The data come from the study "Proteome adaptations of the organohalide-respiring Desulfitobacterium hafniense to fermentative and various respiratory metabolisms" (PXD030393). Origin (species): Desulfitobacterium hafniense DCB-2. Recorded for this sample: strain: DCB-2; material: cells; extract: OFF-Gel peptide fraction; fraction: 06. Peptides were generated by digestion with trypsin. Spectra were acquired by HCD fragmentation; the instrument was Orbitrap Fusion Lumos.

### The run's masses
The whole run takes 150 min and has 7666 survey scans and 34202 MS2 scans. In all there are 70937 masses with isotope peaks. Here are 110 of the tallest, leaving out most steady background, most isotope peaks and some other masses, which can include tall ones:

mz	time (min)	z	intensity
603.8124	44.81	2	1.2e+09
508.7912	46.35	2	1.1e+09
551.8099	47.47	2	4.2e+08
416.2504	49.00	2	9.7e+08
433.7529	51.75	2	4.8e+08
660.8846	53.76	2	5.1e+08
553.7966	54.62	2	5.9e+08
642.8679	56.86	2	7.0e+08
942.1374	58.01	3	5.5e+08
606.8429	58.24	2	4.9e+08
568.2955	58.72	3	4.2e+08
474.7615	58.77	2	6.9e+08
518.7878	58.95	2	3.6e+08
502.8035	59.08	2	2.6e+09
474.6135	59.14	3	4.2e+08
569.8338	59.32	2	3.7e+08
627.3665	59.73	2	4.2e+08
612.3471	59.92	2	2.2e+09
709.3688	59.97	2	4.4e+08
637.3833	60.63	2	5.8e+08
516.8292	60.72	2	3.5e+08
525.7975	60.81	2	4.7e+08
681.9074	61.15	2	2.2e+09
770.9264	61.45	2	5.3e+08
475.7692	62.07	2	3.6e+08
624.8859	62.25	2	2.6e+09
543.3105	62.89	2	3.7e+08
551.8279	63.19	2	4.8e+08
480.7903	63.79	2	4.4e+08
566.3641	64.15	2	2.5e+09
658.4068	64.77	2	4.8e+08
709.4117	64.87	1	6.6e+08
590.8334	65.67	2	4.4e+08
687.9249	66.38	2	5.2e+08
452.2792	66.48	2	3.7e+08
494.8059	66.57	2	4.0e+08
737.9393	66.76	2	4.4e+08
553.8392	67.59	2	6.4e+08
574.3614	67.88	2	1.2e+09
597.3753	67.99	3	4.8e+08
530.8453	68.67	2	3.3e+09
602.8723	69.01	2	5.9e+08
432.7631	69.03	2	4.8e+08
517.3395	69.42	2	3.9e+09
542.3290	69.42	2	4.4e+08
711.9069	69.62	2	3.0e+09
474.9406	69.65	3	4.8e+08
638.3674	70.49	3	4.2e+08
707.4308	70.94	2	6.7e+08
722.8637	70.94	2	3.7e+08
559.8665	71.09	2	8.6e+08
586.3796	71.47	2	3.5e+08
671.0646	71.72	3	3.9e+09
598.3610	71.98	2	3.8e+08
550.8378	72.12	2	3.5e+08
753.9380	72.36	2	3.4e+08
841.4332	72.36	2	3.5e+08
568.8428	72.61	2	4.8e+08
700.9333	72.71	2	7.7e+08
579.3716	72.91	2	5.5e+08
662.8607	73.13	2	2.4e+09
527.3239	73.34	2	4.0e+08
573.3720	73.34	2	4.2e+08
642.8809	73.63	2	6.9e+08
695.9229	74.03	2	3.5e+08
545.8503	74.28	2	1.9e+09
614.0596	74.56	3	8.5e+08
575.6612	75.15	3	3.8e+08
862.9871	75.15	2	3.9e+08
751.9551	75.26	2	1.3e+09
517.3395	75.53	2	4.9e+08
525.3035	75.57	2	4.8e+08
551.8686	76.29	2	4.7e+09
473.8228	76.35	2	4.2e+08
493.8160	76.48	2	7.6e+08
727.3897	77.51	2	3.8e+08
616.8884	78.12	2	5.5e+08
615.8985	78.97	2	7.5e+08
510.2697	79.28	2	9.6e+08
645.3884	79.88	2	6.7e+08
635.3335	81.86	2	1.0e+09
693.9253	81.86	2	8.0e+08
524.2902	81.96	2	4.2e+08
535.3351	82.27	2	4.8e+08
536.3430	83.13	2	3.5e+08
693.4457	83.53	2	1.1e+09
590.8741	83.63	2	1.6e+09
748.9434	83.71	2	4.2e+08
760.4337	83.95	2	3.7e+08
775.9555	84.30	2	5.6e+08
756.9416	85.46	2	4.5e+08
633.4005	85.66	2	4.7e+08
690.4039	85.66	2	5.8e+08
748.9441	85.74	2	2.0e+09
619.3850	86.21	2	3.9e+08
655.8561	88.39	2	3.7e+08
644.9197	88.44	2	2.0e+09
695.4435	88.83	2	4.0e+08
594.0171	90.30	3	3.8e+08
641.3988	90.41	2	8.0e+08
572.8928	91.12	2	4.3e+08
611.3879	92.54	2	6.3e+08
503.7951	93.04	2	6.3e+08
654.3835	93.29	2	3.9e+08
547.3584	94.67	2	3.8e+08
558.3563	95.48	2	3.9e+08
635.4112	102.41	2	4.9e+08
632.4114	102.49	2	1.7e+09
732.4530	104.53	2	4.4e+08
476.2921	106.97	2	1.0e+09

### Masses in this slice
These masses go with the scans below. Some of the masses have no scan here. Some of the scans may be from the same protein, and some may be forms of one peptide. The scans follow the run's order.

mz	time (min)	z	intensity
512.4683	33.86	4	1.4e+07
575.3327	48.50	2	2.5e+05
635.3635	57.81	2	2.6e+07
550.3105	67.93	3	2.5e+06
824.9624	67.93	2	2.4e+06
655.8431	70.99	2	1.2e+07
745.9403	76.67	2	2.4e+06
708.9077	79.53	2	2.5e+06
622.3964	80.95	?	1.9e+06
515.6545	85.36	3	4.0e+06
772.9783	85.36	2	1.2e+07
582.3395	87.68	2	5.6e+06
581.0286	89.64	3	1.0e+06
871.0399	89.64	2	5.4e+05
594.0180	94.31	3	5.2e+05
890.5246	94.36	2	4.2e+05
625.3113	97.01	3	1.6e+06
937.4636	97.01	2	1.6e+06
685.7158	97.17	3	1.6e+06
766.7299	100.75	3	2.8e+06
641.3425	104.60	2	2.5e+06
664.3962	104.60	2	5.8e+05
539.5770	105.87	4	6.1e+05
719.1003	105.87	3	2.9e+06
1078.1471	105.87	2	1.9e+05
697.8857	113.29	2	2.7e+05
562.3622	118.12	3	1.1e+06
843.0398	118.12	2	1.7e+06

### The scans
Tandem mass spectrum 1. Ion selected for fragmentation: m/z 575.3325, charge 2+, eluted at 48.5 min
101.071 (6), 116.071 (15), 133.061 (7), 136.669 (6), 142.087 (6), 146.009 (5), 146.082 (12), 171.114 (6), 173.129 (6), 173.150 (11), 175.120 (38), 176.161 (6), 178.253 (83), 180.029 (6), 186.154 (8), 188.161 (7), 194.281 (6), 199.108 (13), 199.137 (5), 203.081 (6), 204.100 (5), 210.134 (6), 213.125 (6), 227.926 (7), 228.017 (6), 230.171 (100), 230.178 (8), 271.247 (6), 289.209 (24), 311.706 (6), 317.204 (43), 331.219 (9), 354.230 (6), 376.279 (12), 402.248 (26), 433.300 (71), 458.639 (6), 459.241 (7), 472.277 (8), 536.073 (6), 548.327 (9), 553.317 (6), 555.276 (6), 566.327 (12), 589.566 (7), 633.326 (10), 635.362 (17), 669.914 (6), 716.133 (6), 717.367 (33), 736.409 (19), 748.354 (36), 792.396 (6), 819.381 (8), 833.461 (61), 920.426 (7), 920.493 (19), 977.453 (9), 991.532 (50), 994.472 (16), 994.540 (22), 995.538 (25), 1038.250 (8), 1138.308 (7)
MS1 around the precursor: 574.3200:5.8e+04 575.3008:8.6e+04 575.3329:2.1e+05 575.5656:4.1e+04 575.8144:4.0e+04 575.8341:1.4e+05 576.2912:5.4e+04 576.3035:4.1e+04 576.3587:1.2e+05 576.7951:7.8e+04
First choice: [+229.1629]-SPTSDGK[+229.1629] (confident)
Protein: Glutamine synthetase catalytic region (Dhaf_1327, B8G265)
Marked peaks: 230.171 tag ion, 289.209 a(1)+, 317.204 b(1)+, 376.279 y(1)+, 433.300 y(2)+, 548.327 y(3)+, 566.327 p-H2O++, 635.362 y(4)+, 717.367 b(5)+, 736.409 y(5)+, 833.461 y(6)+

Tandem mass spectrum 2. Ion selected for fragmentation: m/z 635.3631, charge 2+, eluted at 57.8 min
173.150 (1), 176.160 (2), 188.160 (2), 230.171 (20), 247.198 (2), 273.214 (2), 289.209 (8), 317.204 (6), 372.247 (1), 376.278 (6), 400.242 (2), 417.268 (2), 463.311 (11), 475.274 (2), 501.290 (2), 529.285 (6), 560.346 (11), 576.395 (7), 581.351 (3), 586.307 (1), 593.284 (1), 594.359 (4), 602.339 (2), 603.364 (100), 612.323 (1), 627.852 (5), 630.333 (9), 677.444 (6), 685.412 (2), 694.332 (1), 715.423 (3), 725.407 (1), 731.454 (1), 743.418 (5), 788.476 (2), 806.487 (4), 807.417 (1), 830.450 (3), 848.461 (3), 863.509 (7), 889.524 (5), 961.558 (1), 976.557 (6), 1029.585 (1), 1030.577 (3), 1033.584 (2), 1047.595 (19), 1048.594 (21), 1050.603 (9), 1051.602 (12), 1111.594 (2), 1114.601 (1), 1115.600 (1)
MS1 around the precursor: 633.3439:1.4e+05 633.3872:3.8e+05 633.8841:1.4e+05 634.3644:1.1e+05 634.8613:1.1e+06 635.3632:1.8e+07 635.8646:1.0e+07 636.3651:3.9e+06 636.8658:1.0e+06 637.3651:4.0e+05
First choice: [+229.1629]-SM[+15.9949]ETISK[+229.1629] (confident)
Protein: Glutamine synthetase catalytic region (Dhaf_1327, B8G265)
Marked peaks: 230.171 tag ion, 289.209 a(1)+, 317.204 b(1)+, 376.278 y(1)+, 400.242 b(2)-CH4SO+, 463.311 y(2)+, 529.285 b(3)-CH4SO+, 576.395 y(3)+, 593.284 b(3)+, 603.364 p-CH4SO++, 630.333 b(4)-CH4SO+, 677.444 y(4)+, 694.332 b(4)+, 743.418 b(5)-CH4SO+, 788.476 y(5)-H2O+, 806.487 y(5)+, 807.417 b(5)+, 830.450 b(6)-CH4SO+, 889.524 y(6)-CH4SO+

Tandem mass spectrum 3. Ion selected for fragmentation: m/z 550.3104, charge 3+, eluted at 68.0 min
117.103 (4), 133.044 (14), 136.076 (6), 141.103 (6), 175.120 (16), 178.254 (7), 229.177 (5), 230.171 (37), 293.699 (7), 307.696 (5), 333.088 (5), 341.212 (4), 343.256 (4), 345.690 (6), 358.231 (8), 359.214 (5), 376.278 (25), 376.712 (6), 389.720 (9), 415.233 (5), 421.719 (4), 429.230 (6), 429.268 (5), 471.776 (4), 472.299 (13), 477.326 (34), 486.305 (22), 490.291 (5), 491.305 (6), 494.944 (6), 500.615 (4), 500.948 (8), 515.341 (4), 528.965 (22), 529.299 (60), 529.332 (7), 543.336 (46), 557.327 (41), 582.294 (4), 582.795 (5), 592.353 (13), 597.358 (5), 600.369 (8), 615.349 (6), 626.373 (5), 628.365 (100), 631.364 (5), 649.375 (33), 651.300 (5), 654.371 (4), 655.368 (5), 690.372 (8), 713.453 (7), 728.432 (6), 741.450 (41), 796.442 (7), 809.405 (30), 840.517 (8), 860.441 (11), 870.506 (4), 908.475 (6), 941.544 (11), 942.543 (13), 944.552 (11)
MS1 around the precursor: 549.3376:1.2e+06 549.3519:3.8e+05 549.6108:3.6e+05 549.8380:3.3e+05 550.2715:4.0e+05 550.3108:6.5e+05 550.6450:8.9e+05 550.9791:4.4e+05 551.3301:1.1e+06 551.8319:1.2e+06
First choice: [+229.1629]-QAGAAIVC[+57.0215]GDTK[+229.1629] (confident)
Protein: Hydrogenase expression/formation protein HypE (Dhaf_3633, B8FQW3)
Marked peaks: 133.044 imm. C(cam), 230.171 tag ion, 333.088 int. C[+57.0215]GD, 358.231 b(1)+, 376.278 y(1)+, 429.268 b(2)+, 477.326 y(2)+, 529.332 a(4)+, 557.327 b(4)+, 592.353 y(3)+, 600.369 a(5)+, 628.365 b(5)+, 631.364 y(4)-H2O+, 649.375 y(4)+, 713.453 a(6)+, 741.450 b(6)+, 809.405 y(5)+, 840.517 b(7)+, 908.475 y(6)+

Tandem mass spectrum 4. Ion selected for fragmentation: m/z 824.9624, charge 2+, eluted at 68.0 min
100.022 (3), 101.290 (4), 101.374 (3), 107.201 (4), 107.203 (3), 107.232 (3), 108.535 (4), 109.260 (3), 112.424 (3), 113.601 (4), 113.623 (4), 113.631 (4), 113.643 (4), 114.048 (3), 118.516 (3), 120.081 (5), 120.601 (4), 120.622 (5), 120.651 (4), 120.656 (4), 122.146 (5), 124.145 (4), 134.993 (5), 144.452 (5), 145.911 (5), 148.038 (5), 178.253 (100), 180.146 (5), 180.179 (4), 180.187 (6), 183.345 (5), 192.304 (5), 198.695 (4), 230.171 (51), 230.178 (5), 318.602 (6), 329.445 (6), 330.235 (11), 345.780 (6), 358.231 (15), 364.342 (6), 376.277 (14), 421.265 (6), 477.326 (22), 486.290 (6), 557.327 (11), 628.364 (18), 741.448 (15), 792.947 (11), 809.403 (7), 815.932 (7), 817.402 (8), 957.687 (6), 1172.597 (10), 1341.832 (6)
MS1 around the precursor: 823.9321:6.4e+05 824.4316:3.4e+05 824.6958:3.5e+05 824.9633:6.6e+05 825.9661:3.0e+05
Same neutral mass as scan 3, in a different charge state and at about the same time. Shared peaks include scan 3's b(1)+, b(4)+, b(5)+, b(6)+, y(1)+, y(2)+ and y(5)+.
First choice: [+229.1629]-QAGAAIVC[+57.0215]GDTK[+229.1629] (confident)
Protein: Hydrogenase expression/formation protein HypE (Dhaf_3633, B8FQW3)
Marked peaks: 230.171 tag ion, 330.235 a(1)+, 358.231 b(1)+, 376.277 y(1)+, 477.326 y(2)+, 486.290 b(3)+, 557.327 b(4)+, 628.364 b(5)+, 741.448 b(6)+, 809.403 y(5)+, 1172.597 b(10)+

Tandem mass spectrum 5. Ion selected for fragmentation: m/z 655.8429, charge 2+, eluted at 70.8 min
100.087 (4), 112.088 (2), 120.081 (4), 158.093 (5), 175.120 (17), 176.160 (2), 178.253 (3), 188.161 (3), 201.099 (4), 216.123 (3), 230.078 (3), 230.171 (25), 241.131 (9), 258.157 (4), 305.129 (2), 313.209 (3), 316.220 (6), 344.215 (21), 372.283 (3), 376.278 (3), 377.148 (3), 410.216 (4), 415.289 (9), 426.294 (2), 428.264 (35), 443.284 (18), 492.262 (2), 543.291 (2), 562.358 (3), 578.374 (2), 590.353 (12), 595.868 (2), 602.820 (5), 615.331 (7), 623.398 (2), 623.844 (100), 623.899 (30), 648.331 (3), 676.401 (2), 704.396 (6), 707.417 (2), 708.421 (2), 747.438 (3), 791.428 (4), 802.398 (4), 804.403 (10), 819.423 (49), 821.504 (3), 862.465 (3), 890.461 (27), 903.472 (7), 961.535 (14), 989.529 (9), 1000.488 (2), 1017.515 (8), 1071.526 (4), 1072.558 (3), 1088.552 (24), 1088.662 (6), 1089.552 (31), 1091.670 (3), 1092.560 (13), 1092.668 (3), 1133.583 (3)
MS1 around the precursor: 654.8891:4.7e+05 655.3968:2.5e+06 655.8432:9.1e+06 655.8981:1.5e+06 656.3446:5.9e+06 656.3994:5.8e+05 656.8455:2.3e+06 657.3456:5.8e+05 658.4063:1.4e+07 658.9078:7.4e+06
First choice: [+229.1629]-NVFNDAVM[+15.9949]R (confident)
Protein: Glutamine synthetase catalytic region (Dhaf_1327, B8G265)
Marked peaks: 112.088 imm. R-NH3, 120.081 imm. F, 158.093 y(1)-NH3+, 175.120 y(1)+, 230.171 tag ion, 258.157 y(2)-CH4SO+, 305.129 y(2)-NH3+, 316.220 a(1)+, 344.215 b(1)+, 377.148 int. FND, 415.289 a(2)+, 428.264 y(4)-CH4SO+, 443.284 b(2)+, 492.262 y(4)+, 543.291 y(5)-CH4SO+, 562.358 a(3)+, 590.353 b(3)+, 623.844 p-CH4SO++, 676.401 a(4)+, 704.396 b(4)+, 791.428 a(5)+, 802.398 b(5)-NH3+, 804.403 y(7)-CH4SO+, 819.423 b(5)+, 862.465 a(6)+, 890.461 b(6)+, 903.472 y(8)-CH4SO+, 961.535 a(7)+, 989.529 b(7)+

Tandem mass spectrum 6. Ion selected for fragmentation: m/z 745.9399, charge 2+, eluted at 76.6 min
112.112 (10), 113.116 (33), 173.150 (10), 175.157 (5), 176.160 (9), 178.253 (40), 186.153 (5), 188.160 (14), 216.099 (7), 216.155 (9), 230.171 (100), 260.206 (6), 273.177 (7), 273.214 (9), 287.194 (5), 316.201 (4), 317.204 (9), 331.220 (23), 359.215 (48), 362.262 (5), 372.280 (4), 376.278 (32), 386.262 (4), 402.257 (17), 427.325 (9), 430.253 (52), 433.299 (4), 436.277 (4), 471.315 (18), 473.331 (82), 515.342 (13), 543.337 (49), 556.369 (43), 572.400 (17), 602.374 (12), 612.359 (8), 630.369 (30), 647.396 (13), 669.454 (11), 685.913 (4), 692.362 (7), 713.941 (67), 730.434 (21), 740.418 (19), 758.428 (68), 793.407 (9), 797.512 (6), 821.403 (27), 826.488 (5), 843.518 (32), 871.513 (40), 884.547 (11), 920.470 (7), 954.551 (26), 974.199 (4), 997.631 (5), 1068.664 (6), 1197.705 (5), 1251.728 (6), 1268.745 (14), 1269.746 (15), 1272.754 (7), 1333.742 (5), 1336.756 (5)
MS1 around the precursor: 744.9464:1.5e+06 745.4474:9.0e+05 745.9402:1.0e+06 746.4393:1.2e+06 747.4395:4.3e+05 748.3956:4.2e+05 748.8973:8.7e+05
First choice: [+229.1629]-EALSQIM[+15.9949]PK[+229.1629] (confident)
Protein: Hut operon positive regulatory protein (Dhaf_3396, B8FPI2)
Marked peaks: 216.099 int. SQ, 230.171 tag ion, 331.220 a(1)+, 359.215 b(1)+, 376.278 y(1)+, 402.257 a(2)+, 430.253 b(2)+, 473.331 y(2)+, 515.342 a(3)+, 543.337 b(3)+, 556.369 y(3)-CH4SO+, 602.374 a(4)+, 612.359 b(4)-H2O+, 630.369 b(4)+, 669.454 y(4)-CH4SO+, 713.941 p-CH4SO++, 730.434 a(5)+, 740.418 b(5)-H2O+, 758.428 b(5)+, 797.512 y(5)-CH4SO+, 843.518 a(6)+, 871.513 b(6)+, 884.547 y(6)-CH4SO+, 954.551 b(7)-CH4SO+, 997.631 y(7)-CH4SO+, 1068.664 y(8)-CH4SO+

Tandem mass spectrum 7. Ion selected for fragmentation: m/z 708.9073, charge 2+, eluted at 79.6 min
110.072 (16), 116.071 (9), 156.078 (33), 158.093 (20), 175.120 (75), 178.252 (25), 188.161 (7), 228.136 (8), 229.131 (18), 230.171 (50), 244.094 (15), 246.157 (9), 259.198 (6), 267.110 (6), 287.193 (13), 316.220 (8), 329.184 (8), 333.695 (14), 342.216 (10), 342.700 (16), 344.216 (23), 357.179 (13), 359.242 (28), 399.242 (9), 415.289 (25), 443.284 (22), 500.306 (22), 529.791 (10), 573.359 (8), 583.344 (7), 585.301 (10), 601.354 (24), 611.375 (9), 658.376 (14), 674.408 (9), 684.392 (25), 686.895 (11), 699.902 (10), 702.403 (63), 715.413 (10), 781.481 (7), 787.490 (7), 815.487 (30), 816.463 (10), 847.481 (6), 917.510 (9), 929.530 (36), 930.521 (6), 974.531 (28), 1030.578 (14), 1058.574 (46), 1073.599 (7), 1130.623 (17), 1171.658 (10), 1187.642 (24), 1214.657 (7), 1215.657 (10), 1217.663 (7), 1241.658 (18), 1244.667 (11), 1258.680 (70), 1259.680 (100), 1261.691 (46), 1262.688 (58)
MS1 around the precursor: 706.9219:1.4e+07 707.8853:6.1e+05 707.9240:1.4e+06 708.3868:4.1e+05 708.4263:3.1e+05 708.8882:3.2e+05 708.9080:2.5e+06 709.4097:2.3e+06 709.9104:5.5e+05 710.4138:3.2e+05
First choice: [+229.1629]-GGVGTTLNELAR (confident)
Protein: Hydrogenase expression/formation protein HypE (Dhaf_3633, B8FQW3)
Marked peaks: 158.093 y(1)-NH3+, 175.120 y(1)+, 228.136 int. LN, 229.131 y(2)-NH3+, 230.171 tag ion, 244.094 int. NE, 246.157 y(2)+, 259.198 a(1)+, 287.193 b(1)+, 316.220 a(2)+, 329.184 int. TLN, 342.216 y(3)-NH3+, 344.216 b(2)+, 357.179 int. LNE, 359.242 y(3)+, 415.289 a(3)+, 443.284 b(3)+, 500.306 b(4)+, 573.359 a(5)+, 583.344 b(5)-H2O+, 585.301 y(5)-NH3+, 601.354 b(5)+, 674.408 a(6)+, 684.392 b(6)-H2O+, 699.902 p-H2O++, 702.403 b(6)+, 715.413 y(6)+, 787.490 a(7)+, 815.487 b(7)+, 816.463 y(7)+, 917.510 y(8)+, 929.530 b(8)+, 974.531 y(9)+, 1030.578 a(9)+, 1058.574 b(9)+, 1073.599 y(10)+, 1130.623 y(11)+, 1171.658 b(10)+

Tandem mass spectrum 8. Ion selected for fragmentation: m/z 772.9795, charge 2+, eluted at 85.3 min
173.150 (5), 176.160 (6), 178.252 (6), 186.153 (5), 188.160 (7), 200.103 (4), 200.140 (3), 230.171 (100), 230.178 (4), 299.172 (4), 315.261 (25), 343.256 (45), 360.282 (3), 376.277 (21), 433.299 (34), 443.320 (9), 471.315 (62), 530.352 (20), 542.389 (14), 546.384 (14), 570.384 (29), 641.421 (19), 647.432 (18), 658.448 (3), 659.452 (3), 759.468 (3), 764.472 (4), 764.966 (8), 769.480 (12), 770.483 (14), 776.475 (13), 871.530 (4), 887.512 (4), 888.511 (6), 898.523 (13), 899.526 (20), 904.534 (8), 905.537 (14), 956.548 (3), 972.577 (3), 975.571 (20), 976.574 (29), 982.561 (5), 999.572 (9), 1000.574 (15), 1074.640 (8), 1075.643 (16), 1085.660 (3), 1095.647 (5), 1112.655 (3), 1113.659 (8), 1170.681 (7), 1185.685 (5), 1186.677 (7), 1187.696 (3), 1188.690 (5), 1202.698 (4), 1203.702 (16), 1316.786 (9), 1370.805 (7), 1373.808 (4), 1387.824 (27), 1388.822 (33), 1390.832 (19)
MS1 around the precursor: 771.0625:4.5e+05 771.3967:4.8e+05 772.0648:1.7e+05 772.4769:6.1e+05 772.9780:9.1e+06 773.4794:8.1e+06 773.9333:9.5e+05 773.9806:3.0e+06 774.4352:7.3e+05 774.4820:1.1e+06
First choice: [+229.1629]-LQVAQETLGK[+229.1629] (confident)
Protein: Dak phosphatase (Dhaf_3837, B8FS65)
Marked peaks: 200.103 int. AQ, 230.171 tag ion, 299.172 int. QVA, 315.261 a(1)+, 343.256 b(1)+, 376.277 y(1)+, 433.299 y(2)+, 443.320 a(2)+, 471.315 b(2)+, 542.389 a(3)+, 546.384 y(3)+, 570.384 b(3)+, 641.421 b(4)+, 647.432 y(4)+, 769.480 b(5)+, 776.475 y(5)+, 887.512 y(6)-NH3+, 898.523 b(6)+, 904.534 y(6)+, 975.571 y(7)+, 999.572 b(7)+, 1074.640 y(8)+, 1112.655 b(8)+, 1202.698 y(9)+

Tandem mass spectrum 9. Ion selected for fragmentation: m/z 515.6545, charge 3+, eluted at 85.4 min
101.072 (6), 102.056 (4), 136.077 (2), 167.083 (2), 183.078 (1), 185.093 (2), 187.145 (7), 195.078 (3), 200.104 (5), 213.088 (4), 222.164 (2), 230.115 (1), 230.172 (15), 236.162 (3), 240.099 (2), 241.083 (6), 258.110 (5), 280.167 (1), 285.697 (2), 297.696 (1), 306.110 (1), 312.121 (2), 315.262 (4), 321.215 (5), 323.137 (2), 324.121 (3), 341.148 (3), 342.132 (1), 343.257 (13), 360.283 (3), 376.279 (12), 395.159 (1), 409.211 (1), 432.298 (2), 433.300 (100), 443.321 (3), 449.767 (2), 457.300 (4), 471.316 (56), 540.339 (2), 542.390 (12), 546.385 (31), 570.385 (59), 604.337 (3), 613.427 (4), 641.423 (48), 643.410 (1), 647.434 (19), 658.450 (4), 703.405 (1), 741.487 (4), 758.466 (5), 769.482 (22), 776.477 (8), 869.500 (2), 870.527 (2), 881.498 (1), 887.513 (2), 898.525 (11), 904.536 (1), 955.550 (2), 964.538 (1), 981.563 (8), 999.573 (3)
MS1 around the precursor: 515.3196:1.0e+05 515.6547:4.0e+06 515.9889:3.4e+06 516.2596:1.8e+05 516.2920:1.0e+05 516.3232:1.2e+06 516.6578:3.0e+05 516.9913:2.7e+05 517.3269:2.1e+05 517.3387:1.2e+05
Same neutral mass as scan 8, in a different charge state and at about the same time. Shared peaks include scan 8's b(6)+, b(7)+, y(1)+, y(2)+, y(3)+, y(4)+, y(5)+ and y(6)+.
First choice: [+229.1629]-LQVAQETLGK[+229.1629] (confident)
Protein: Dak phosphatase (Dhaf_3837, B8FS65)
Marked peaks: 101.072 imm. Q, 102.056 imm. E, 200.104 int. AQ, 230.115 int. QE-CO, 230.172 tag ion, 240.099 int. QE-H2O, 258.110 int. QE, 315.262 a(1)+, 343.257 b(1)+, 376.279 y(1)+, 433.300 y(2)+, 443.321 a(2)+, 471.316 b(2)+, 542.390 a(3)+, 546.385 y(3)+, 570.385 b(3)+, 613.427 a(4)+, 641.423 b(4)+, 647.434 y(4)+, 741.487 a(5)+, 758.466 y(5)-H2O+, 769.482 b(5)+, 776.477 y(5)+, 870.527 a(6)+, 881.498 b(6)-NH3+, 887.513 y(6)-NH3+, 898.525 b(6)+, 904.536 y(6)+, 981.563 b(7)-H2O+, 999.573 b(7)+

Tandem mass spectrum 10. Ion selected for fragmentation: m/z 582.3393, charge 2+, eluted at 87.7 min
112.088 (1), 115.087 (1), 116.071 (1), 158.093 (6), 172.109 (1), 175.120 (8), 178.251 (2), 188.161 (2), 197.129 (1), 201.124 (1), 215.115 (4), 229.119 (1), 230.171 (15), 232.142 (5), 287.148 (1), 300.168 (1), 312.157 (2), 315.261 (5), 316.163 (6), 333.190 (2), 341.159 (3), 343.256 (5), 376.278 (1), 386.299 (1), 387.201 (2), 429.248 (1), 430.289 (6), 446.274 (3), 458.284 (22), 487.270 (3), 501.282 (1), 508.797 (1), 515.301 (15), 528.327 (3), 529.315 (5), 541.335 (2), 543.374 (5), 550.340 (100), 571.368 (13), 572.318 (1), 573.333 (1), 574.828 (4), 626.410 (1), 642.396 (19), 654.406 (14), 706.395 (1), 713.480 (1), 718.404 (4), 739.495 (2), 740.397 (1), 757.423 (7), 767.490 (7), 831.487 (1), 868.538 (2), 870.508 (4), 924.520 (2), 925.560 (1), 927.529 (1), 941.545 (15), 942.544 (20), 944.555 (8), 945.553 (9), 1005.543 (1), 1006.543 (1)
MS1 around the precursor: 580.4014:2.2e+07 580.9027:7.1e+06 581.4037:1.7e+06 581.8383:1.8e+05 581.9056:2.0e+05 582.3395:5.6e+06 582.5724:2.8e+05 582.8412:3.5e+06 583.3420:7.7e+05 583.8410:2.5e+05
First choice: [+229.1629]-LDLM[+15.9949]LTGR (confident)
Protein: Glutamine synthetase catalytic region (Dhaf_1327, B8G265)
Marked peaks: 112.088 imm. R-NH3, 158.093 y(1)-NH3+, 175.120 y(1)+, 215.115 y(2)-NH3+, 230.171 tag ion, 232.142 y(2)+, 315.261 a(1)+, 316.163 y(3)-NH3+, 333.190 y(3)+, 343.256 b(1)+, 429.248 y(4)-NH3+, 430.289 a(2)+, 446.274 y(4)+, 458.284 b(2)+, 529.315 y(5)-CH4SO+, 543.374 a(3)+, 550.340 p-CH4SO++, 571.368 b(3)+, 573.333 p-H2O++, 642.396 y(6)-CH4SO+, 654.406 b(4)-CH4SO+, 706.395 y(6)+, 718.404 b(4)+, 757.423 y(7)-CH4SO+, 767.490 b(5)-CH4SO+, 831.487 b(5)+, 868.538 b(6)-CH4SO+, 925.560 b(7)-CH4SO+

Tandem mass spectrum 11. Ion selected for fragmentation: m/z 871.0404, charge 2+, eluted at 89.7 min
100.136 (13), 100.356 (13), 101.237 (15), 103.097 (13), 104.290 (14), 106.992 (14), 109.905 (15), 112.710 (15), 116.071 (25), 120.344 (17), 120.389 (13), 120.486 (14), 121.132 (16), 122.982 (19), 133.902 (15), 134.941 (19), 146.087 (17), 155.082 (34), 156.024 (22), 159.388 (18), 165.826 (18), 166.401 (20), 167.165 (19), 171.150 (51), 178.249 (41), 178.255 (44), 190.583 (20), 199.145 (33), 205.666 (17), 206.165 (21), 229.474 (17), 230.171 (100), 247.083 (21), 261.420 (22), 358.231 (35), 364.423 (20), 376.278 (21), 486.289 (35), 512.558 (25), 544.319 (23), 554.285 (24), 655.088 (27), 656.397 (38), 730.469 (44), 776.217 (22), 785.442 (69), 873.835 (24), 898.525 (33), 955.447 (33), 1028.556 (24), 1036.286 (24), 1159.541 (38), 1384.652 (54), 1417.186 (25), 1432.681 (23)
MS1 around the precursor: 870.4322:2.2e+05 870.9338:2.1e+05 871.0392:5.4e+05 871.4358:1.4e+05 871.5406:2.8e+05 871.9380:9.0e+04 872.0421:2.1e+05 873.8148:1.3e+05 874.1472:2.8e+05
First choice: [+229.1629]-QQAVEILPTGVK[+229.1629] (confident)
Protein: DUF3893 domain-containing protein (Dhaf_0647, B8FVS6)
Marked peaks: 230.171 tag ion, 358.231 b(1)+, 376.278 y(1)+, 486.289 b(2)+, 656.397 b(4)+, 730.469 y(5)+, 785.442 b(5)+, 898.525 b(6)+

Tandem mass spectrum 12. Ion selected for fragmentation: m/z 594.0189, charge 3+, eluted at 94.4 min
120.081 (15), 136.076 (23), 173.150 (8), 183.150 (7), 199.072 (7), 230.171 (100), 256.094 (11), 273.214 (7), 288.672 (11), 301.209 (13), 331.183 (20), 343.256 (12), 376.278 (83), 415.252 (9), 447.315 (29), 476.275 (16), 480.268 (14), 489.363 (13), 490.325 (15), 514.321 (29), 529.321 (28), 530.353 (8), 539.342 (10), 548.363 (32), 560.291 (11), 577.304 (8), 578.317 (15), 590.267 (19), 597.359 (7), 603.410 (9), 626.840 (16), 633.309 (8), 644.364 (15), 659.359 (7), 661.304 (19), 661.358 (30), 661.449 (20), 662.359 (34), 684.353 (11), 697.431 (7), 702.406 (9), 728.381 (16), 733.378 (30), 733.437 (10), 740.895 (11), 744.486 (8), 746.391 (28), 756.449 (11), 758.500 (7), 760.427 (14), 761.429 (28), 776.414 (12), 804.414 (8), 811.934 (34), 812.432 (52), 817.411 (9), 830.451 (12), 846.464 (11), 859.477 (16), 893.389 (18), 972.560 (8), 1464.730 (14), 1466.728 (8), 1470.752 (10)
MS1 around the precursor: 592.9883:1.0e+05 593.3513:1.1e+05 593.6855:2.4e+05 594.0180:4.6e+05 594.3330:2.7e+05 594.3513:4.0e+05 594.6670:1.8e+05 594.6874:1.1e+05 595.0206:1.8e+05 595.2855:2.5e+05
First choice: [+229.1629]-SENVSIIM[+15.9949]LTAK[+229.1629] (confident)
Protein: Stage 0 sporulation protein A homolog (Dhaf_1005, B8FYH8)
Marked peaks: 230.171 tag ion, 376.278 y(1)+, 447.315 y(2)+, 530.353 y(3)-H2O+, 548.363 y(3)+, 560.291 b(3)+, 659.359 b(4)+, 661.449 y(4)+, 728.381 b(5)-H2O+, 744.486 y(5)-CH4SO+, 746.391 b(5)+, 859.477 b(6)+, 972.560 b(7)+

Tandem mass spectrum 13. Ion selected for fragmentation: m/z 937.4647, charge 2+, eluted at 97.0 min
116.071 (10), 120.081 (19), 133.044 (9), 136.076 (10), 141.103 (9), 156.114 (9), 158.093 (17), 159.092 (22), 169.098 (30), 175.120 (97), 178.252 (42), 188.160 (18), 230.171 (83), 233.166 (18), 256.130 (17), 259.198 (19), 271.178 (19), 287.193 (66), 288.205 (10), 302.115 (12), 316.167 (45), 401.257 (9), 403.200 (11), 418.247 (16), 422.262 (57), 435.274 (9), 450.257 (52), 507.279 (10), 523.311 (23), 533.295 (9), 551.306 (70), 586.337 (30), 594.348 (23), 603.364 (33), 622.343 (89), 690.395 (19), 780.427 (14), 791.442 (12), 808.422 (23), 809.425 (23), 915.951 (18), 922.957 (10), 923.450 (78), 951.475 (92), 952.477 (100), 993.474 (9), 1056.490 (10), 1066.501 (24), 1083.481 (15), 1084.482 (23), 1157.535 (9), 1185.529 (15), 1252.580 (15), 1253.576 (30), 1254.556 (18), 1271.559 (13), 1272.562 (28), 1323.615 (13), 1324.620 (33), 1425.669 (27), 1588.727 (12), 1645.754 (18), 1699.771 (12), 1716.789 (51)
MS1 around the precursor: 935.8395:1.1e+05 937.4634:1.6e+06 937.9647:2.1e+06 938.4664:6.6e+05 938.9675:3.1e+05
First choice: [+229.1629]-GYTAWDC[+57.0215]TSPAFLR (confident)
Protein: Glutamine synthetase catalytic region (Dhaf_1327, B8G265)
Marked peaks: 120.081 imm. F, 133.044 imm. C(cam), 136.076 imm. Y, 141.103 int. PA-CO, 158.093 y(1)-NH3+, 159.092 imm. W, 169.098 int. PA, 175.120 y(1)+, 230.171 tag ion, 256.130 int. SPA, 259.198 a(1)+, 271.178 y(2)-NH3+, 287.193 b(1)+, 288.205 y(2)+, 302.115 int. WD, 316.167 int. PAF, 403.200 int. SPAF, 418.247 y(3)-NH3+, 422.262 a(2)+, 435.274 y(3)+, 450.257 b(2)+, 523.311 a(3)+, 533.295 b(3)-H2O+, 551.306 b(3)+, 586.337 y(5)-NH3+, 594.348 a(4)+, 603.364 y(5)+, 622.343 b(4)+, 690.395 y(6)+, 780.427 a(5)+, 791.442 y(7)+, 808.422 b(5)+, 809.425 b(5)+ isotope, 923.450 b(6)+, 951.475 y(8)+, 952.477 y(8)+ isotope, 1066.501 y(9)+, 1083.481 b(7)+, 1252.580 y(10)+, 1271.559 b(9)+, 1323.615 y(11)+

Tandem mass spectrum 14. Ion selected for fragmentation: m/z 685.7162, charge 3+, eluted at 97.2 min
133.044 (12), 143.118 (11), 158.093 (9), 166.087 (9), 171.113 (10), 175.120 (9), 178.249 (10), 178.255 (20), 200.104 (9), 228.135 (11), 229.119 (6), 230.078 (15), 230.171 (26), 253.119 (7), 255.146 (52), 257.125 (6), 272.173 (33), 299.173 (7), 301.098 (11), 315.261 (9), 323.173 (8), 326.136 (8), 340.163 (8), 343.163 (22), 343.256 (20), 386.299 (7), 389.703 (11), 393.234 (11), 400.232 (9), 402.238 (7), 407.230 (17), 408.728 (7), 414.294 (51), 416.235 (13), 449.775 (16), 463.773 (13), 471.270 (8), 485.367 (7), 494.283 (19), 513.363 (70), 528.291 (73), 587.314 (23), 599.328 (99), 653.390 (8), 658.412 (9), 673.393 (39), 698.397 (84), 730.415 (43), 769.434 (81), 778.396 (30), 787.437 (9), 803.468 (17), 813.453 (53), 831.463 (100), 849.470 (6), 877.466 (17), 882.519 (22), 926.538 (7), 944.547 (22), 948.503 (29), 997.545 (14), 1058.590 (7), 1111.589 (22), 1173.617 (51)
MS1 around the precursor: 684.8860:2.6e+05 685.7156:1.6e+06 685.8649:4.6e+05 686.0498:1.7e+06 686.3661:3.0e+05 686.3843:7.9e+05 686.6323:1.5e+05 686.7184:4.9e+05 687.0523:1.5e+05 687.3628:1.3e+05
First choice: [+229.1629]-LAVC[+57.0215]GTINDLAVAGAQPR (confident)
Protein: Hydrogenase expression/formation protein HypE (Dhaf_3633, B8FQW3)
Marked peaks: 133.044 imm. C(cam), 143.118 int. AV-CO, 158.093 y(1)-NH3+, 171.113 int. AV, 175.120 y(1)+, 200.104 int. AQ, 228.135 int. IN, 229.119 int. DL, 230.078 int. ND, 230.171 tag ion, 255.146 y(2)-NH3+, 257.125 int. GAQ, 272.173 y(2)+, 299.173 int. AVAG, 315.261 a(1)+, 343.163 int. IND, 343.256 b(1)+, 386.299 a(2)+, 400.232 y(3)+, 414.294 b(2)+, 471.270 y(4)+, 485.367 a(3)+, 513.363 b(3)+, 528.291 y(5)+, 599.328 y(6)+, 673.393 b(4)+, 698.397 y(7)+, 730.415 b(5)+, 769.434 y(8)+, 803.468 a(6)+, 813.453 b(6)-H2O+, 831.463 b(6)+, 882.519 y(9)+, 926.538 b(7)-H2O+, 944.547 b(7)+, 997.545 y(10)+, 1058.590 b(8)+, 1111.589 y(11)+, 1173.617 b(9)+

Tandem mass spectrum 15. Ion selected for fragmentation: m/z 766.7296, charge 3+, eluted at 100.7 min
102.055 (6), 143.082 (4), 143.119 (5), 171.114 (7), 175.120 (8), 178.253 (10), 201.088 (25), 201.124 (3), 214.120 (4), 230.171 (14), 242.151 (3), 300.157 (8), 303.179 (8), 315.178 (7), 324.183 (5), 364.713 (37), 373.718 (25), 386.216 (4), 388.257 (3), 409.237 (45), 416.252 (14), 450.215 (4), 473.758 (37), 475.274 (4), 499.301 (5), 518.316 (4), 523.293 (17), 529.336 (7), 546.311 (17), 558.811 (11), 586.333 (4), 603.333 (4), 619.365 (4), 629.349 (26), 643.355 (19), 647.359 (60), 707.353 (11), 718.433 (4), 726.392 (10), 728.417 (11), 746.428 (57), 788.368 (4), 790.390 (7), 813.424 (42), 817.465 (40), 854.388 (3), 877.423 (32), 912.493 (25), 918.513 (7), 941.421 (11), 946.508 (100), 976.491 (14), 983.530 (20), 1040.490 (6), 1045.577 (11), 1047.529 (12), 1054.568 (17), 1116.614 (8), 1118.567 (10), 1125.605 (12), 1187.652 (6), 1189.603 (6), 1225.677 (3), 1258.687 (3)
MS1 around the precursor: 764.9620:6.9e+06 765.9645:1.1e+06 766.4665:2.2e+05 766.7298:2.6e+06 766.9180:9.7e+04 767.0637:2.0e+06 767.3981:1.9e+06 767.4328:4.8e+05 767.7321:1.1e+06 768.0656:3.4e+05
First choice: [+229.1629]-TSGATVAEVAAAVSM[+15.9949]GSLM[+15.9949]GAR (confident)
Protein: Dak phosphatase (Dhaf_3837, B8FS65)
Marked peaks: 102.055 imm. E, 143.082 int. AA, 143.119 int. VA-CO, 171.114 int. VA, 175.120 y(1)+, 201.088 int. AE, 201.124 int. TV, 214.120 int. AAA, 230.171 tag ion, 242.151 int. VAA, 300.157 int. VAE, 303.179 y(3)+, 386.216 y(4)-CH4SO+, 450.215 y(4)+, 475.274 b(3)+, 499.301 y(5)-CH4SO+, 518.316 a(4)+, 546.311 b(4)+, 586.333 y(6)-CH4SO+, 619.365 a(5)+, 629.349 b(5)-H2O+, 643.355 y(7)-CH4SO+, 647.359 b(5)+, 707.353 y(7)+, 718.433 a(6)+, 728.417 b(6)-H2O+, 746.428 b(6)+, 790.390 y(8)-CH4SO+, 817.465 b(7)+, 854.388 y(8)+, 877.423 y(9)-CH4SO+, 918.513 a(8)+, 941.421 y(9)+, 946.508 b(8)+, 976.491 y(10)-CH4SO+, 1040.490 y(10)+, 1045.577 b(9)+, 1047.529 y(11)-CH4SO+, 1116.614 b(10)+, 1118.567 y(12)-CH4SO+, 1187.652 b(11)+, 1189.603 y(13)-CH4SO+, 1258.687 b(12)+

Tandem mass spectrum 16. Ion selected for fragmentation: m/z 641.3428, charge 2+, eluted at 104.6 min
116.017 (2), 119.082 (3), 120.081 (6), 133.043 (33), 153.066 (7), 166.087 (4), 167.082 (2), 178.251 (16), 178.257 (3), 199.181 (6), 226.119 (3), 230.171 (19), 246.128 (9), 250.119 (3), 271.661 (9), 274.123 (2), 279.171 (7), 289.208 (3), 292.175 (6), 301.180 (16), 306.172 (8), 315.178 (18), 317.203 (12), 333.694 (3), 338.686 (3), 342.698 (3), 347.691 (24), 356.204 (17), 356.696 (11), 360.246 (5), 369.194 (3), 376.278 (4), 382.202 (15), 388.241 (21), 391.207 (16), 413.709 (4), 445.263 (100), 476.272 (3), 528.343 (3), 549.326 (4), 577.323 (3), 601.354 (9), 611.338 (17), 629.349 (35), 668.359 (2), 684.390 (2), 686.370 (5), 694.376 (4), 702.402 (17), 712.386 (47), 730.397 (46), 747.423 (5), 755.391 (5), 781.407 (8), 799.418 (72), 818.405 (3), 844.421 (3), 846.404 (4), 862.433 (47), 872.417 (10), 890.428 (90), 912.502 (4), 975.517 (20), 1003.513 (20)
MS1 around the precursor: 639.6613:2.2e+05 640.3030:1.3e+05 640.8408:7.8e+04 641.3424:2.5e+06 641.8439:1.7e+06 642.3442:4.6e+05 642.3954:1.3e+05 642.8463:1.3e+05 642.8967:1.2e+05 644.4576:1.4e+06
First choice: [+229.1629]-SAGPSTC[+57.0215]LIF (confident)
Protein: PurM-like N-terminal domain-containing protein (Dhaf_3890, B8FSB8)
Marked peaks: 120.081 imm. F, 133.043 imm. C(cam), 166.087 y(1)+, 226.119 int. AGP, 230.171 tag ion, 246.128 int. C[+57.0215]L-CO, 274.123 int. C[+57.0215]L, 279.171 y(2)+, 289.208 a(1)+, 317.203 b(1)+, 360.246 a(2)+, 388.241 b(2)+, 445.263 b(3)+, 601.354 a(5)+, 611.338 b(5)-H2O+, 629.349 b(5)+, 702.402 a(6)+, 712.386 b(6)-H2O+, 730.397 b(6)+, 862.433 a(7)+, 872.417 b(7)-H2O+, 890.428 b(7)+, 975.517 a(8)+, 1003.513 b(8)+

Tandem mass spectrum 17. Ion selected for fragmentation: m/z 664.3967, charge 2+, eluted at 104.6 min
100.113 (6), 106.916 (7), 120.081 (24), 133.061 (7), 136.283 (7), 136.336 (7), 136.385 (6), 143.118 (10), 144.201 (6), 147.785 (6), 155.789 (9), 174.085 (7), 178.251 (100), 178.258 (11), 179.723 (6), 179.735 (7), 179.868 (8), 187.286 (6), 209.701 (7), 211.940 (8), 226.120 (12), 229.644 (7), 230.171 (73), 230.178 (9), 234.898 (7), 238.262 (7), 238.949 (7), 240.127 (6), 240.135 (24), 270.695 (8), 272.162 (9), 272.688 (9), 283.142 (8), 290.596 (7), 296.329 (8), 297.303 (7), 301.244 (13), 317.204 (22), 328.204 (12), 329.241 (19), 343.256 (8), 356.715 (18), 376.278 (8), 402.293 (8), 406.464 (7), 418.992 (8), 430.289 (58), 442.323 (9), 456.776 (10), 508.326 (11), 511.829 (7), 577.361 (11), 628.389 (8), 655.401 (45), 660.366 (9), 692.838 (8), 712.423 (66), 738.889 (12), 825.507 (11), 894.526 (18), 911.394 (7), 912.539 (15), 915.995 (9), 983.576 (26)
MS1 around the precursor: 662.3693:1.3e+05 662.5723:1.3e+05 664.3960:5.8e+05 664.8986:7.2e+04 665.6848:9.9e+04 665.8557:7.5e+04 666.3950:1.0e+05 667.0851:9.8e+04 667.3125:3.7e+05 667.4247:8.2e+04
First choice: [+229.1629]-SIPQGISALVN (confident)
Protein: Dak phosphatase (Dhaf_3837, B8FS65)
Marked peaks: 133.061 y(1)+, 230.171 tag ion, 272.162 int. ISA, 283.142 int. PQG, 317.204 b(1)+, 402.293 a(2)+, 430.289 b(2)+, 655.401 b(4)+, 712.423 b(5)+, 825.507 b(6)+, 894.526 b(7)-H2O+, 912.539 b(7)+, 983.576 b(8)+

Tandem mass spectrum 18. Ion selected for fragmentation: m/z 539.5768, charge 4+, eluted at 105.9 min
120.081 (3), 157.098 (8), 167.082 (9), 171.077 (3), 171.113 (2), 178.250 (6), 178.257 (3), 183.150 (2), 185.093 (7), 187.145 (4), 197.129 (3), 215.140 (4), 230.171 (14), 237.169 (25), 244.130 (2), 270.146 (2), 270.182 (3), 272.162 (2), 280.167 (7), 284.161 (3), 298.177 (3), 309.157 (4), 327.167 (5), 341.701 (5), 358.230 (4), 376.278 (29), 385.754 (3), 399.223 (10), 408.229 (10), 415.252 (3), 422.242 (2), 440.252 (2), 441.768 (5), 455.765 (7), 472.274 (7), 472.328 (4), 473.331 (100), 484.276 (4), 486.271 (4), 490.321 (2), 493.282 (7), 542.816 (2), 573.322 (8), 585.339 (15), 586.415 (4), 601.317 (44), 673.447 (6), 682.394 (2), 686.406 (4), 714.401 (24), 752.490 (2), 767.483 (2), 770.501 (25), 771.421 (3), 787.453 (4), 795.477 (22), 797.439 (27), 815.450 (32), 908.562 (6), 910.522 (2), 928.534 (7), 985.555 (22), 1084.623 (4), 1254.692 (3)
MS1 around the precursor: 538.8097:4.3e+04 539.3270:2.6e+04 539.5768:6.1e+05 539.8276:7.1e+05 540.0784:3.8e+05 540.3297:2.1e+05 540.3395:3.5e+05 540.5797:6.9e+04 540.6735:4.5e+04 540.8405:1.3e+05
First choice: [+229.1629]-QGGELTIGVSTLPSLPK[+229.1629] (confident)
Protein: Glutamine synthetase catalytic region (Dhaf_1327, B8G265)
Marked peaks: 157.098 int. GV, 167.082 int. PS-H2O, 171.113 int. IG, 185.093 int. PS, 187.145 int. LT-CO, 197.129 int. LT-H2O, 215.140 int. LT, 230.171 tag ion, 237.169 y(2)++, 244.130 int. GVS, 270.182 int. IGV, 272.162 int. TIG, 280.167 int. LPS-H2O, 298.177 int. LPS, 358.230 b(1)+, 376.278 y(1)+, 385.754 y(5)++, 399.223 int. STLP, 415.252 b(2)+, 472.274 b(3)+, 473.331 y(2)+, 573.322 a(4)+, 586.415 y(3)+, 601.317 b(4)+, 673.447 y(4)+, 686.406 a(5)+, 714.401 b(5)+, 752.490 y(5)-H2O+, 770.501 y(5)+, 787.453 a(6)+, 797.439 b(6)-H2O+, 815.450 b(6)+, 910.522 b(7)-H2O+, 928.534 b(7)+, 985.555 b(8)+, 1084.623 b(9)+, 1254.692 b(11)-H2O+

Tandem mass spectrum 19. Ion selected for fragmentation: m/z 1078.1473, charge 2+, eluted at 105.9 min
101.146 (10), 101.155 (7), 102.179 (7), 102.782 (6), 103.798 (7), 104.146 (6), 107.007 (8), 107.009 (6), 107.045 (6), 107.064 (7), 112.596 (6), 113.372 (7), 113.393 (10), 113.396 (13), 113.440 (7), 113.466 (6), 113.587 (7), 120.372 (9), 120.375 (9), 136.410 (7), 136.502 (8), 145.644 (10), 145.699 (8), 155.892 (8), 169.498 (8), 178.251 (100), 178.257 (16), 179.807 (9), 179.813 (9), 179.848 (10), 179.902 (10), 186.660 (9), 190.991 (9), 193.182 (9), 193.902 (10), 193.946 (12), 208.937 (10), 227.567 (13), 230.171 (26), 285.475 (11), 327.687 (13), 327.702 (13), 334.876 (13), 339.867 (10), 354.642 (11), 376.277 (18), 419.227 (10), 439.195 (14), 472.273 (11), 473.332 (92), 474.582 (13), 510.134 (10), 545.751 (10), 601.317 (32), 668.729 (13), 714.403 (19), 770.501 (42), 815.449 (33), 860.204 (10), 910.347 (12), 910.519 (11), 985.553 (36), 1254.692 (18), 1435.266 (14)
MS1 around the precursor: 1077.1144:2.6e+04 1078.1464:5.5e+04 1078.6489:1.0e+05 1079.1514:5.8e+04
Same neutral mass as scan 18, at another charge and at about the same time. Recurring here: scan 18's b(3)+, b(4)+, b(5)+, b(6)+, b(8)+, y(1)+, y(2)+ and y(5)+.
First choice: [+229.1629]-QGGELTIGVSTLPSLPK[+229.1629] (confident)
Protein: Glutamine synthetase catalytic region (Dhaf_1327, B8G265)
Marked peaks: 230.171 tag ion, 376.277 y(1)+, 472.273 b(3)+, 473.332 y(2)+, 601.317 b(4)+, 714.403 b(5)+, 770.501 y(5)+, 815.449 b(6)+, 910.519 b(7)-H2O+, 985.553 b(8)+, 1254.692 b(11)-H2O+

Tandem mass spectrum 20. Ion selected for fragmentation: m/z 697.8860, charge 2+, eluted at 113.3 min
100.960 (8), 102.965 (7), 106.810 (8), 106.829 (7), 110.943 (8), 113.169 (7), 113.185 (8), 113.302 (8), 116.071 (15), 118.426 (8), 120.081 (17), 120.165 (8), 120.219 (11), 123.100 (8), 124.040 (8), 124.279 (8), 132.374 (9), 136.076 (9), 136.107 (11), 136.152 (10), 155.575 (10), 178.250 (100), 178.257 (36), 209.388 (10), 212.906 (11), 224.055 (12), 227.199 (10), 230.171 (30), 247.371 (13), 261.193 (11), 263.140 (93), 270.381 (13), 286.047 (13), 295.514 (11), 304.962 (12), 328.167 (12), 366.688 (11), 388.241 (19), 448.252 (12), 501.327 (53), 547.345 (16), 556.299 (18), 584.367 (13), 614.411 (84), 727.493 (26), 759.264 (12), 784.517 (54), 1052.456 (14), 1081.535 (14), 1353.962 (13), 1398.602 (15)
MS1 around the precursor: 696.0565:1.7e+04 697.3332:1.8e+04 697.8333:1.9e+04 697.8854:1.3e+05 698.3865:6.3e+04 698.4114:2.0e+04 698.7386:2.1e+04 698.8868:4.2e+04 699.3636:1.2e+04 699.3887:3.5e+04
First choice: [+229.1629]-GTLLLGM[+15.9949]SNPF (confident)
Protein: DUF3893 domain-containing protein (Dhaf_0647, B8FVS6)
Marked peaks: 120.081 imm. F, 230.171 tag ion, 263.140 y(2)+, 388.241 b(2)+, 501.327 b(3)+, 614.411 b(4)+, 727.493 b(5)+, 784.517 b(6)+

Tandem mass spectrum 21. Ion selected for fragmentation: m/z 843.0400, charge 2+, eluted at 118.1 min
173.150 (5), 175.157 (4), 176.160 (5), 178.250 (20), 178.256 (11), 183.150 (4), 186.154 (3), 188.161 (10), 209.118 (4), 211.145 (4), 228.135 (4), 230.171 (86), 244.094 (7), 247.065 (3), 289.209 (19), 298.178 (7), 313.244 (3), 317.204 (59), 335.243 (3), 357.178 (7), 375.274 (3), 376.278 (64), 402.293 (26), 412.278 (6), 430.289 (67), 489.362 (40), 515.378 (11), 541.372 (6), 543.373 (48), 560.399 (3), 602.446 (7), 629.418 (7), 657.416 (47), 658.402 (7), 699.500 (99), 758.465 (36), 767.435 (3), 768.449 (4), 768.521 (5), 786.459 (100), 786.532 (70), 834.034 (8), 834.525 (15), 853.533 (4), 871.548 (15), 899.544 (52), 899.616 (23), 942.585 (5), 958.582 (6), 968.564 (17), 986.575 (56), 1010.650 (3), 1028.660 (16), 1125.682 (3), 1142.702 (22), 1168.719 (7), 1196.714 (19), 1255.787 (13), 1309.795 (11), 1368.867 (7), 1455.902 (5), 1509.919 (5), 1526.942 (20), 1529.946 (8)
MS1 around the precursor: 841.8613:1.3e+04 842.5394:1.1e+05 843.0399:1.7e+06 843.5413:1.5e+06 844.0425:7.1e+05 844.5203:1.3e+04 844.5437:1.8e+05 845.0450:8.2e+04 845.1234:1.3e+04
First choice: [+229.1629]-SLLNEISPLLK[+229.1629] (confident)
Protein: Glutamine synthetase catalytic region (Dhaf_1327, B8G265)
Marked peaks: 183.150 int. PL-CO, 211.145 int. PL, 228.135 int. LN, 230.171 tag ion, 244.094 int. NE, 289.209 a(1)+, 298.178 int. ISP, 317.204 b(1)+, 357.178 int. LNE, 376.278 y(1)+, 402.293 a(2)+, 412.278 b(2)-H2O+, 430.289 b(2)+, 489.362 y(2)+, 515.378 a(3)+, 543.373 b(3)+, 602.446 y(3)+, 629.418 a(4)+, 657.416 b(4)+, 699.500 y(4)+, 758.465 a(5)+, 768.449 b(5)-H2O+, 768.521 y(5)-H2O+, 786.459 b(5)+, 786.532 y(5)+, 834.034 p-H2O++, 834.525 p-NH3++, 871.548 a(6)+, 899.544 b(6)+, 899.616 y(6)+, 958.582 a(7)+, 968.564 b(7)-H2O+, 986.575 b(7)+, 1010.650 y(7)-H2O+, 1028.660 y(7)+, 1125.682 y(8)-NH3+, 1142.702 y(8)+, 1168.719 a(9)+, 1196.714 b(9)+, 1255.787 y(9)+, 1309.795 b(10)+, 1368.867 y(10)+

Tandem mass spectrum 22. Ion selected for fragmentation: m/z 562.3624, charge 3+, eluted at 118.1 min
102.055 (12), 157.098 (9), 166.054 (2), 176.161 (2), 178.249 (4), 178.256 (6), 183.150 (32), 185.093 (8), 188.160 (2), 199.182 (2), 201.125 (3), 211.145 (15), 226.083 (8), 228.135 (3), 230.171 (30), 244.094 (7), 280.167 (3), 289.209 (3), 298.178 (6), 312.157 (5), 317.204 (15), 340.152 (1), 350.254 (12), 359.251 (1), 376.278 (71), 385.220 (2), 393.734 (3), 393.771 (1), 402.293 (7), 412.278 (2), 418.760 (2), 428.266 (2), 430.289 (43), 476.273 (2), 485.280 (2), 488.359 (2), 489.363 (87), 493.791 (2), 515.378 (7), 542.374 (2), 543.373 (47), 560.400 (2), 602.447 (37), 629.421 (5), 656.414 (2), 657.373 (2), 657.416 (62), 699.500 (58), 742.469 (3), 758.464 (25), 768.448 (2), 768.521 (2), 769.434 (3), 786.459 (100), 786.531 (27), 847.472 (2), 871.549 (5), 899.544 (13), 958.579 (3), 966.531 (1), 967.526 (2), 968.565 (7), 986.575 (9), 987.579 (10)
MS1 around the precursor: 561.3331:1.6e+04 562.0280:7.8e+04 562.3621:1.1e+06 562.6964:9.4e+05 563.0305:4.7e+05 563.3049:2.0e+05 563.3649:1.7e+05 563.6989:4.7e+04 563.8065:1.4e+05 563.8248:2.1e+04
The same neutral mass as scan 21, in a different charge state and at about the same time. Shared peaks include that scan's b(5)+, b(6)+, b(7)+, y(1)+, y(2)+, y(3)+, y(4)+ and y(5)+.
First choice: [+229.1629]-SLLNEISPLLK[+229.1629] (confident)
Protein: Glutamine synthetase catalytic region (Dhaf_1327, B8G265)
Marked peaks: 102.055 imm. E, 157.098 int. SP-CO, 183.150 int. PL-CO, 185.093 int. SP, 201.125 int. IS, 211.145 int. PL, 226.083 int. NE-H2O, 228.135 int. LN, 230.171 tag ion, 244.094 int. NE, 280.167 int. ISP-H2O, 289.209 a(1)+, 298.178 int. ISP, 317.204 b(1)+, 350.254 y(4)++, 359.251 y(1)-NH3+, 376.278 y(1)+, 393.771 y(5)++, 402.293 a(2)+, 412.278 b(2)-H2O+, 430.289 b(2)+, 489.363 y(2)+, 515.378 a(3)+, 543.373 b(3)+, 602.447 y(3)+, 629.421 a(4)+, 657.416 b(4)+, 699.500 y(4)+, 758.464 a(5)+, 768.448 b(5)-H2O+, 768.521 y(5)-H2O+, 769.434 b(5)-NH3+, 786.459 b(5)+, 786.531 y(5)+, 871.549 a(6)+, 899.544 b(6)+, 958.579 a(7)+, 968.565 b(7)-H2O+, 986.575 b(7)+, 987.579 b(7)+ isotope

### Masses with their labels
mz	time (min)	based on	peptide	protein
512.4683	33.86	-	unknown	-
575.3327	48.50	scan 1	[+229.1629]-SPTSDGK[+229.1629]	Glutamine synthetase catalytic region (B8G265)
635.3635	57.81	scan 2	[+229.1629]-SM[+15.9949]ETISK[+229.1629]	Glutamine synthetase catalytic region (B8G265)
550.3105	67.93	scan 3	[+229.1629]-QAGAAIVC[+57.0215]GDTK[+229.1629]	Hydrogenase expression/formation protein HypE (B8FQW3)
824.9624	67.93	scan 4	[+229.1629]-QAGAAIVC[+57.0215]GDTK[+229.1629]	Hydrogenase expression/formation protein HypE (B8FQW3)
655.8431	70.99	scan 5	[+229.1629]-NVFNDAVM[+15.9949]R	Glutamine synthetase catalytic region (B8G265)
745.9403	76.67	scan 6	[+229.1629]-EALSQIM[+15.9949]PK[+229.1629]	Hut operon positive regulatory protein (B8FPI2)
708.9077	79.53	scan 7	[+229.1629]-GGVGTTLNELAR	Hydrogenase expression/formation protein HypE (B8FQW3)
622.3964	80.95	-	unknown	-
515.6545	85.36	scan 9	[+229.1629]-LQVAQETLGK[+229.1629]	Dak phosphatase (B8FS65)
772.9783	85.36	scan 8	[+229.1629]-LQVAQETLGK[+229.1629]	Dak phosphatase (B8FS65)
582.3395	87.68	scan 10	[+229.1629]-LDLM[+15.9949]LTGR	Glutamine synthetase catalytic region (B8G265)
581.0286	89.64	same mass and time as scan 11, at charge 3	[+229.1629]-QQAVEILPTGVK[+229.1629]	DUF3893 domain-containing protein (B8FVS6)
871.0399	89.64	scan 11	[+229.1629]-QQAVEILPTGVK[+229.1629]	DUF3893 domain-containing protein (B8FVS6)
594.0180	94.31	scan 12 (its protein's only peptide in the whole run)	[+229.1629]-SENVSIIM[+15.9949]LTAK[+229.1629]	Stage 0 sporulation protein A homolog (B8FYH8) (rests on one peptide)
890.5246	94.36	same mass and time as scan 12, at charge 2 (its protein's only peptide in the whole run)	[+229.1629]-SENVSIIM[+15.9949]LTAK[+229.1629]	Stage 0 sporulation protein A homolog (B8FYH8) (rests on one peptide)
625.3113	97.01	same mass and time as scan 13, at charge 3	[+229.1629]-GYTAWDC[+57.0215]TSPAFLR	Glutamine synthetase catalytic region (B8G265)
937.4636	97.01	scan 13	[+229.1629]-GYTAWDC[+57.0215]TSPAFLR	Glutamine synthetase catalytic region (B8G265)
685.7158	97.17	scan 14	[+229.1629]-LAVC[+57.0215]GTINDLAVAGAQPR	Hydrogenase expression/formation protein HypE (B8FQW3)
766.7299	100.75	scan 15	[+229.1629]-TSGATVAEVAAAVSM[+15.9949]GSLM[+15.9949]GAR	Dak phosphatase (B8FS65)
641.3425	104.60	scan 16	[+229.1629]-SAGPSTC[+57.0215]LIF	PurM-like N-terminal domain-containing protein (B8FSB8)
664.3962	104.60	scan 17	[+229.1629]-SIPQGISALVN	Dak phosphatase (B8FS65)
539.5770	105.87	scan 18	[+229.1629]-QGGELTIGVSTLPSLPK[+229.1629]	Glutamine synthetase catalytic region (B8G265)
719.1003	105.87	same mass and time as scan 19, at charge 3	[+229.1629]-QGGELTIGVSTLPSLPK[+229.1629]	Glutamine synthetase catalytic region (B8G265)
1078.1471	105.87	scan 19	[+229.1629]-QGGELTIGVSTLPSLPK[+229.1629]	Glutamine synthetase catalytic region (B8G265)
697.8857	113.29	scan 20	[+229.1629]-GTLLLGM[+15.9949]SNPF	DUF3893 domain-containing protein (B8FVS6)
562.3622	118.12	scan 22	[+229.1629]-SLLNEISPLLK[+229.1629]	Glutamine synthetase catalytic region (B8G265)
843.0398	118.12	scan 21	[+229.1629]-SLLNEISPLLK[+229.1629]	Glutamine synthetase catalytic region (B8G265)

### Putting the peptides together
- Scans 1, 2, 5, 10, 13, 18, 19, 21 and 22: 7 peptides of Glutamine synthetase catalytic region (Dhaf_1327, B8G265). These scans cover residues 7-15, 80-86, 119-132, 163-169, 208-215, 412-428 and 618-628 of its 697 residues.
- Scans 3, 4, 7 and 14: 3 peptides of Hydrogenase expression/formation protein HypE (Dhaf_3633, B8FQW3). These scans cover residues 69-86, 116-127 and 217-228 of its 330 residues.
- Scans 8, 9, 15 and 17: 3 peptides of Dak phosphatase (Dhaf_3837, B8FS65). These scans cover residues 63-84, 425-435 and 496-505 of its 560 residues.
- Scans 11 and 20: 2 peptides of DUF3893 domain-containing protein (Dhaf_0647, B8FVS6). These scans cover residues 238-248 and 755-766 of its 854 residues.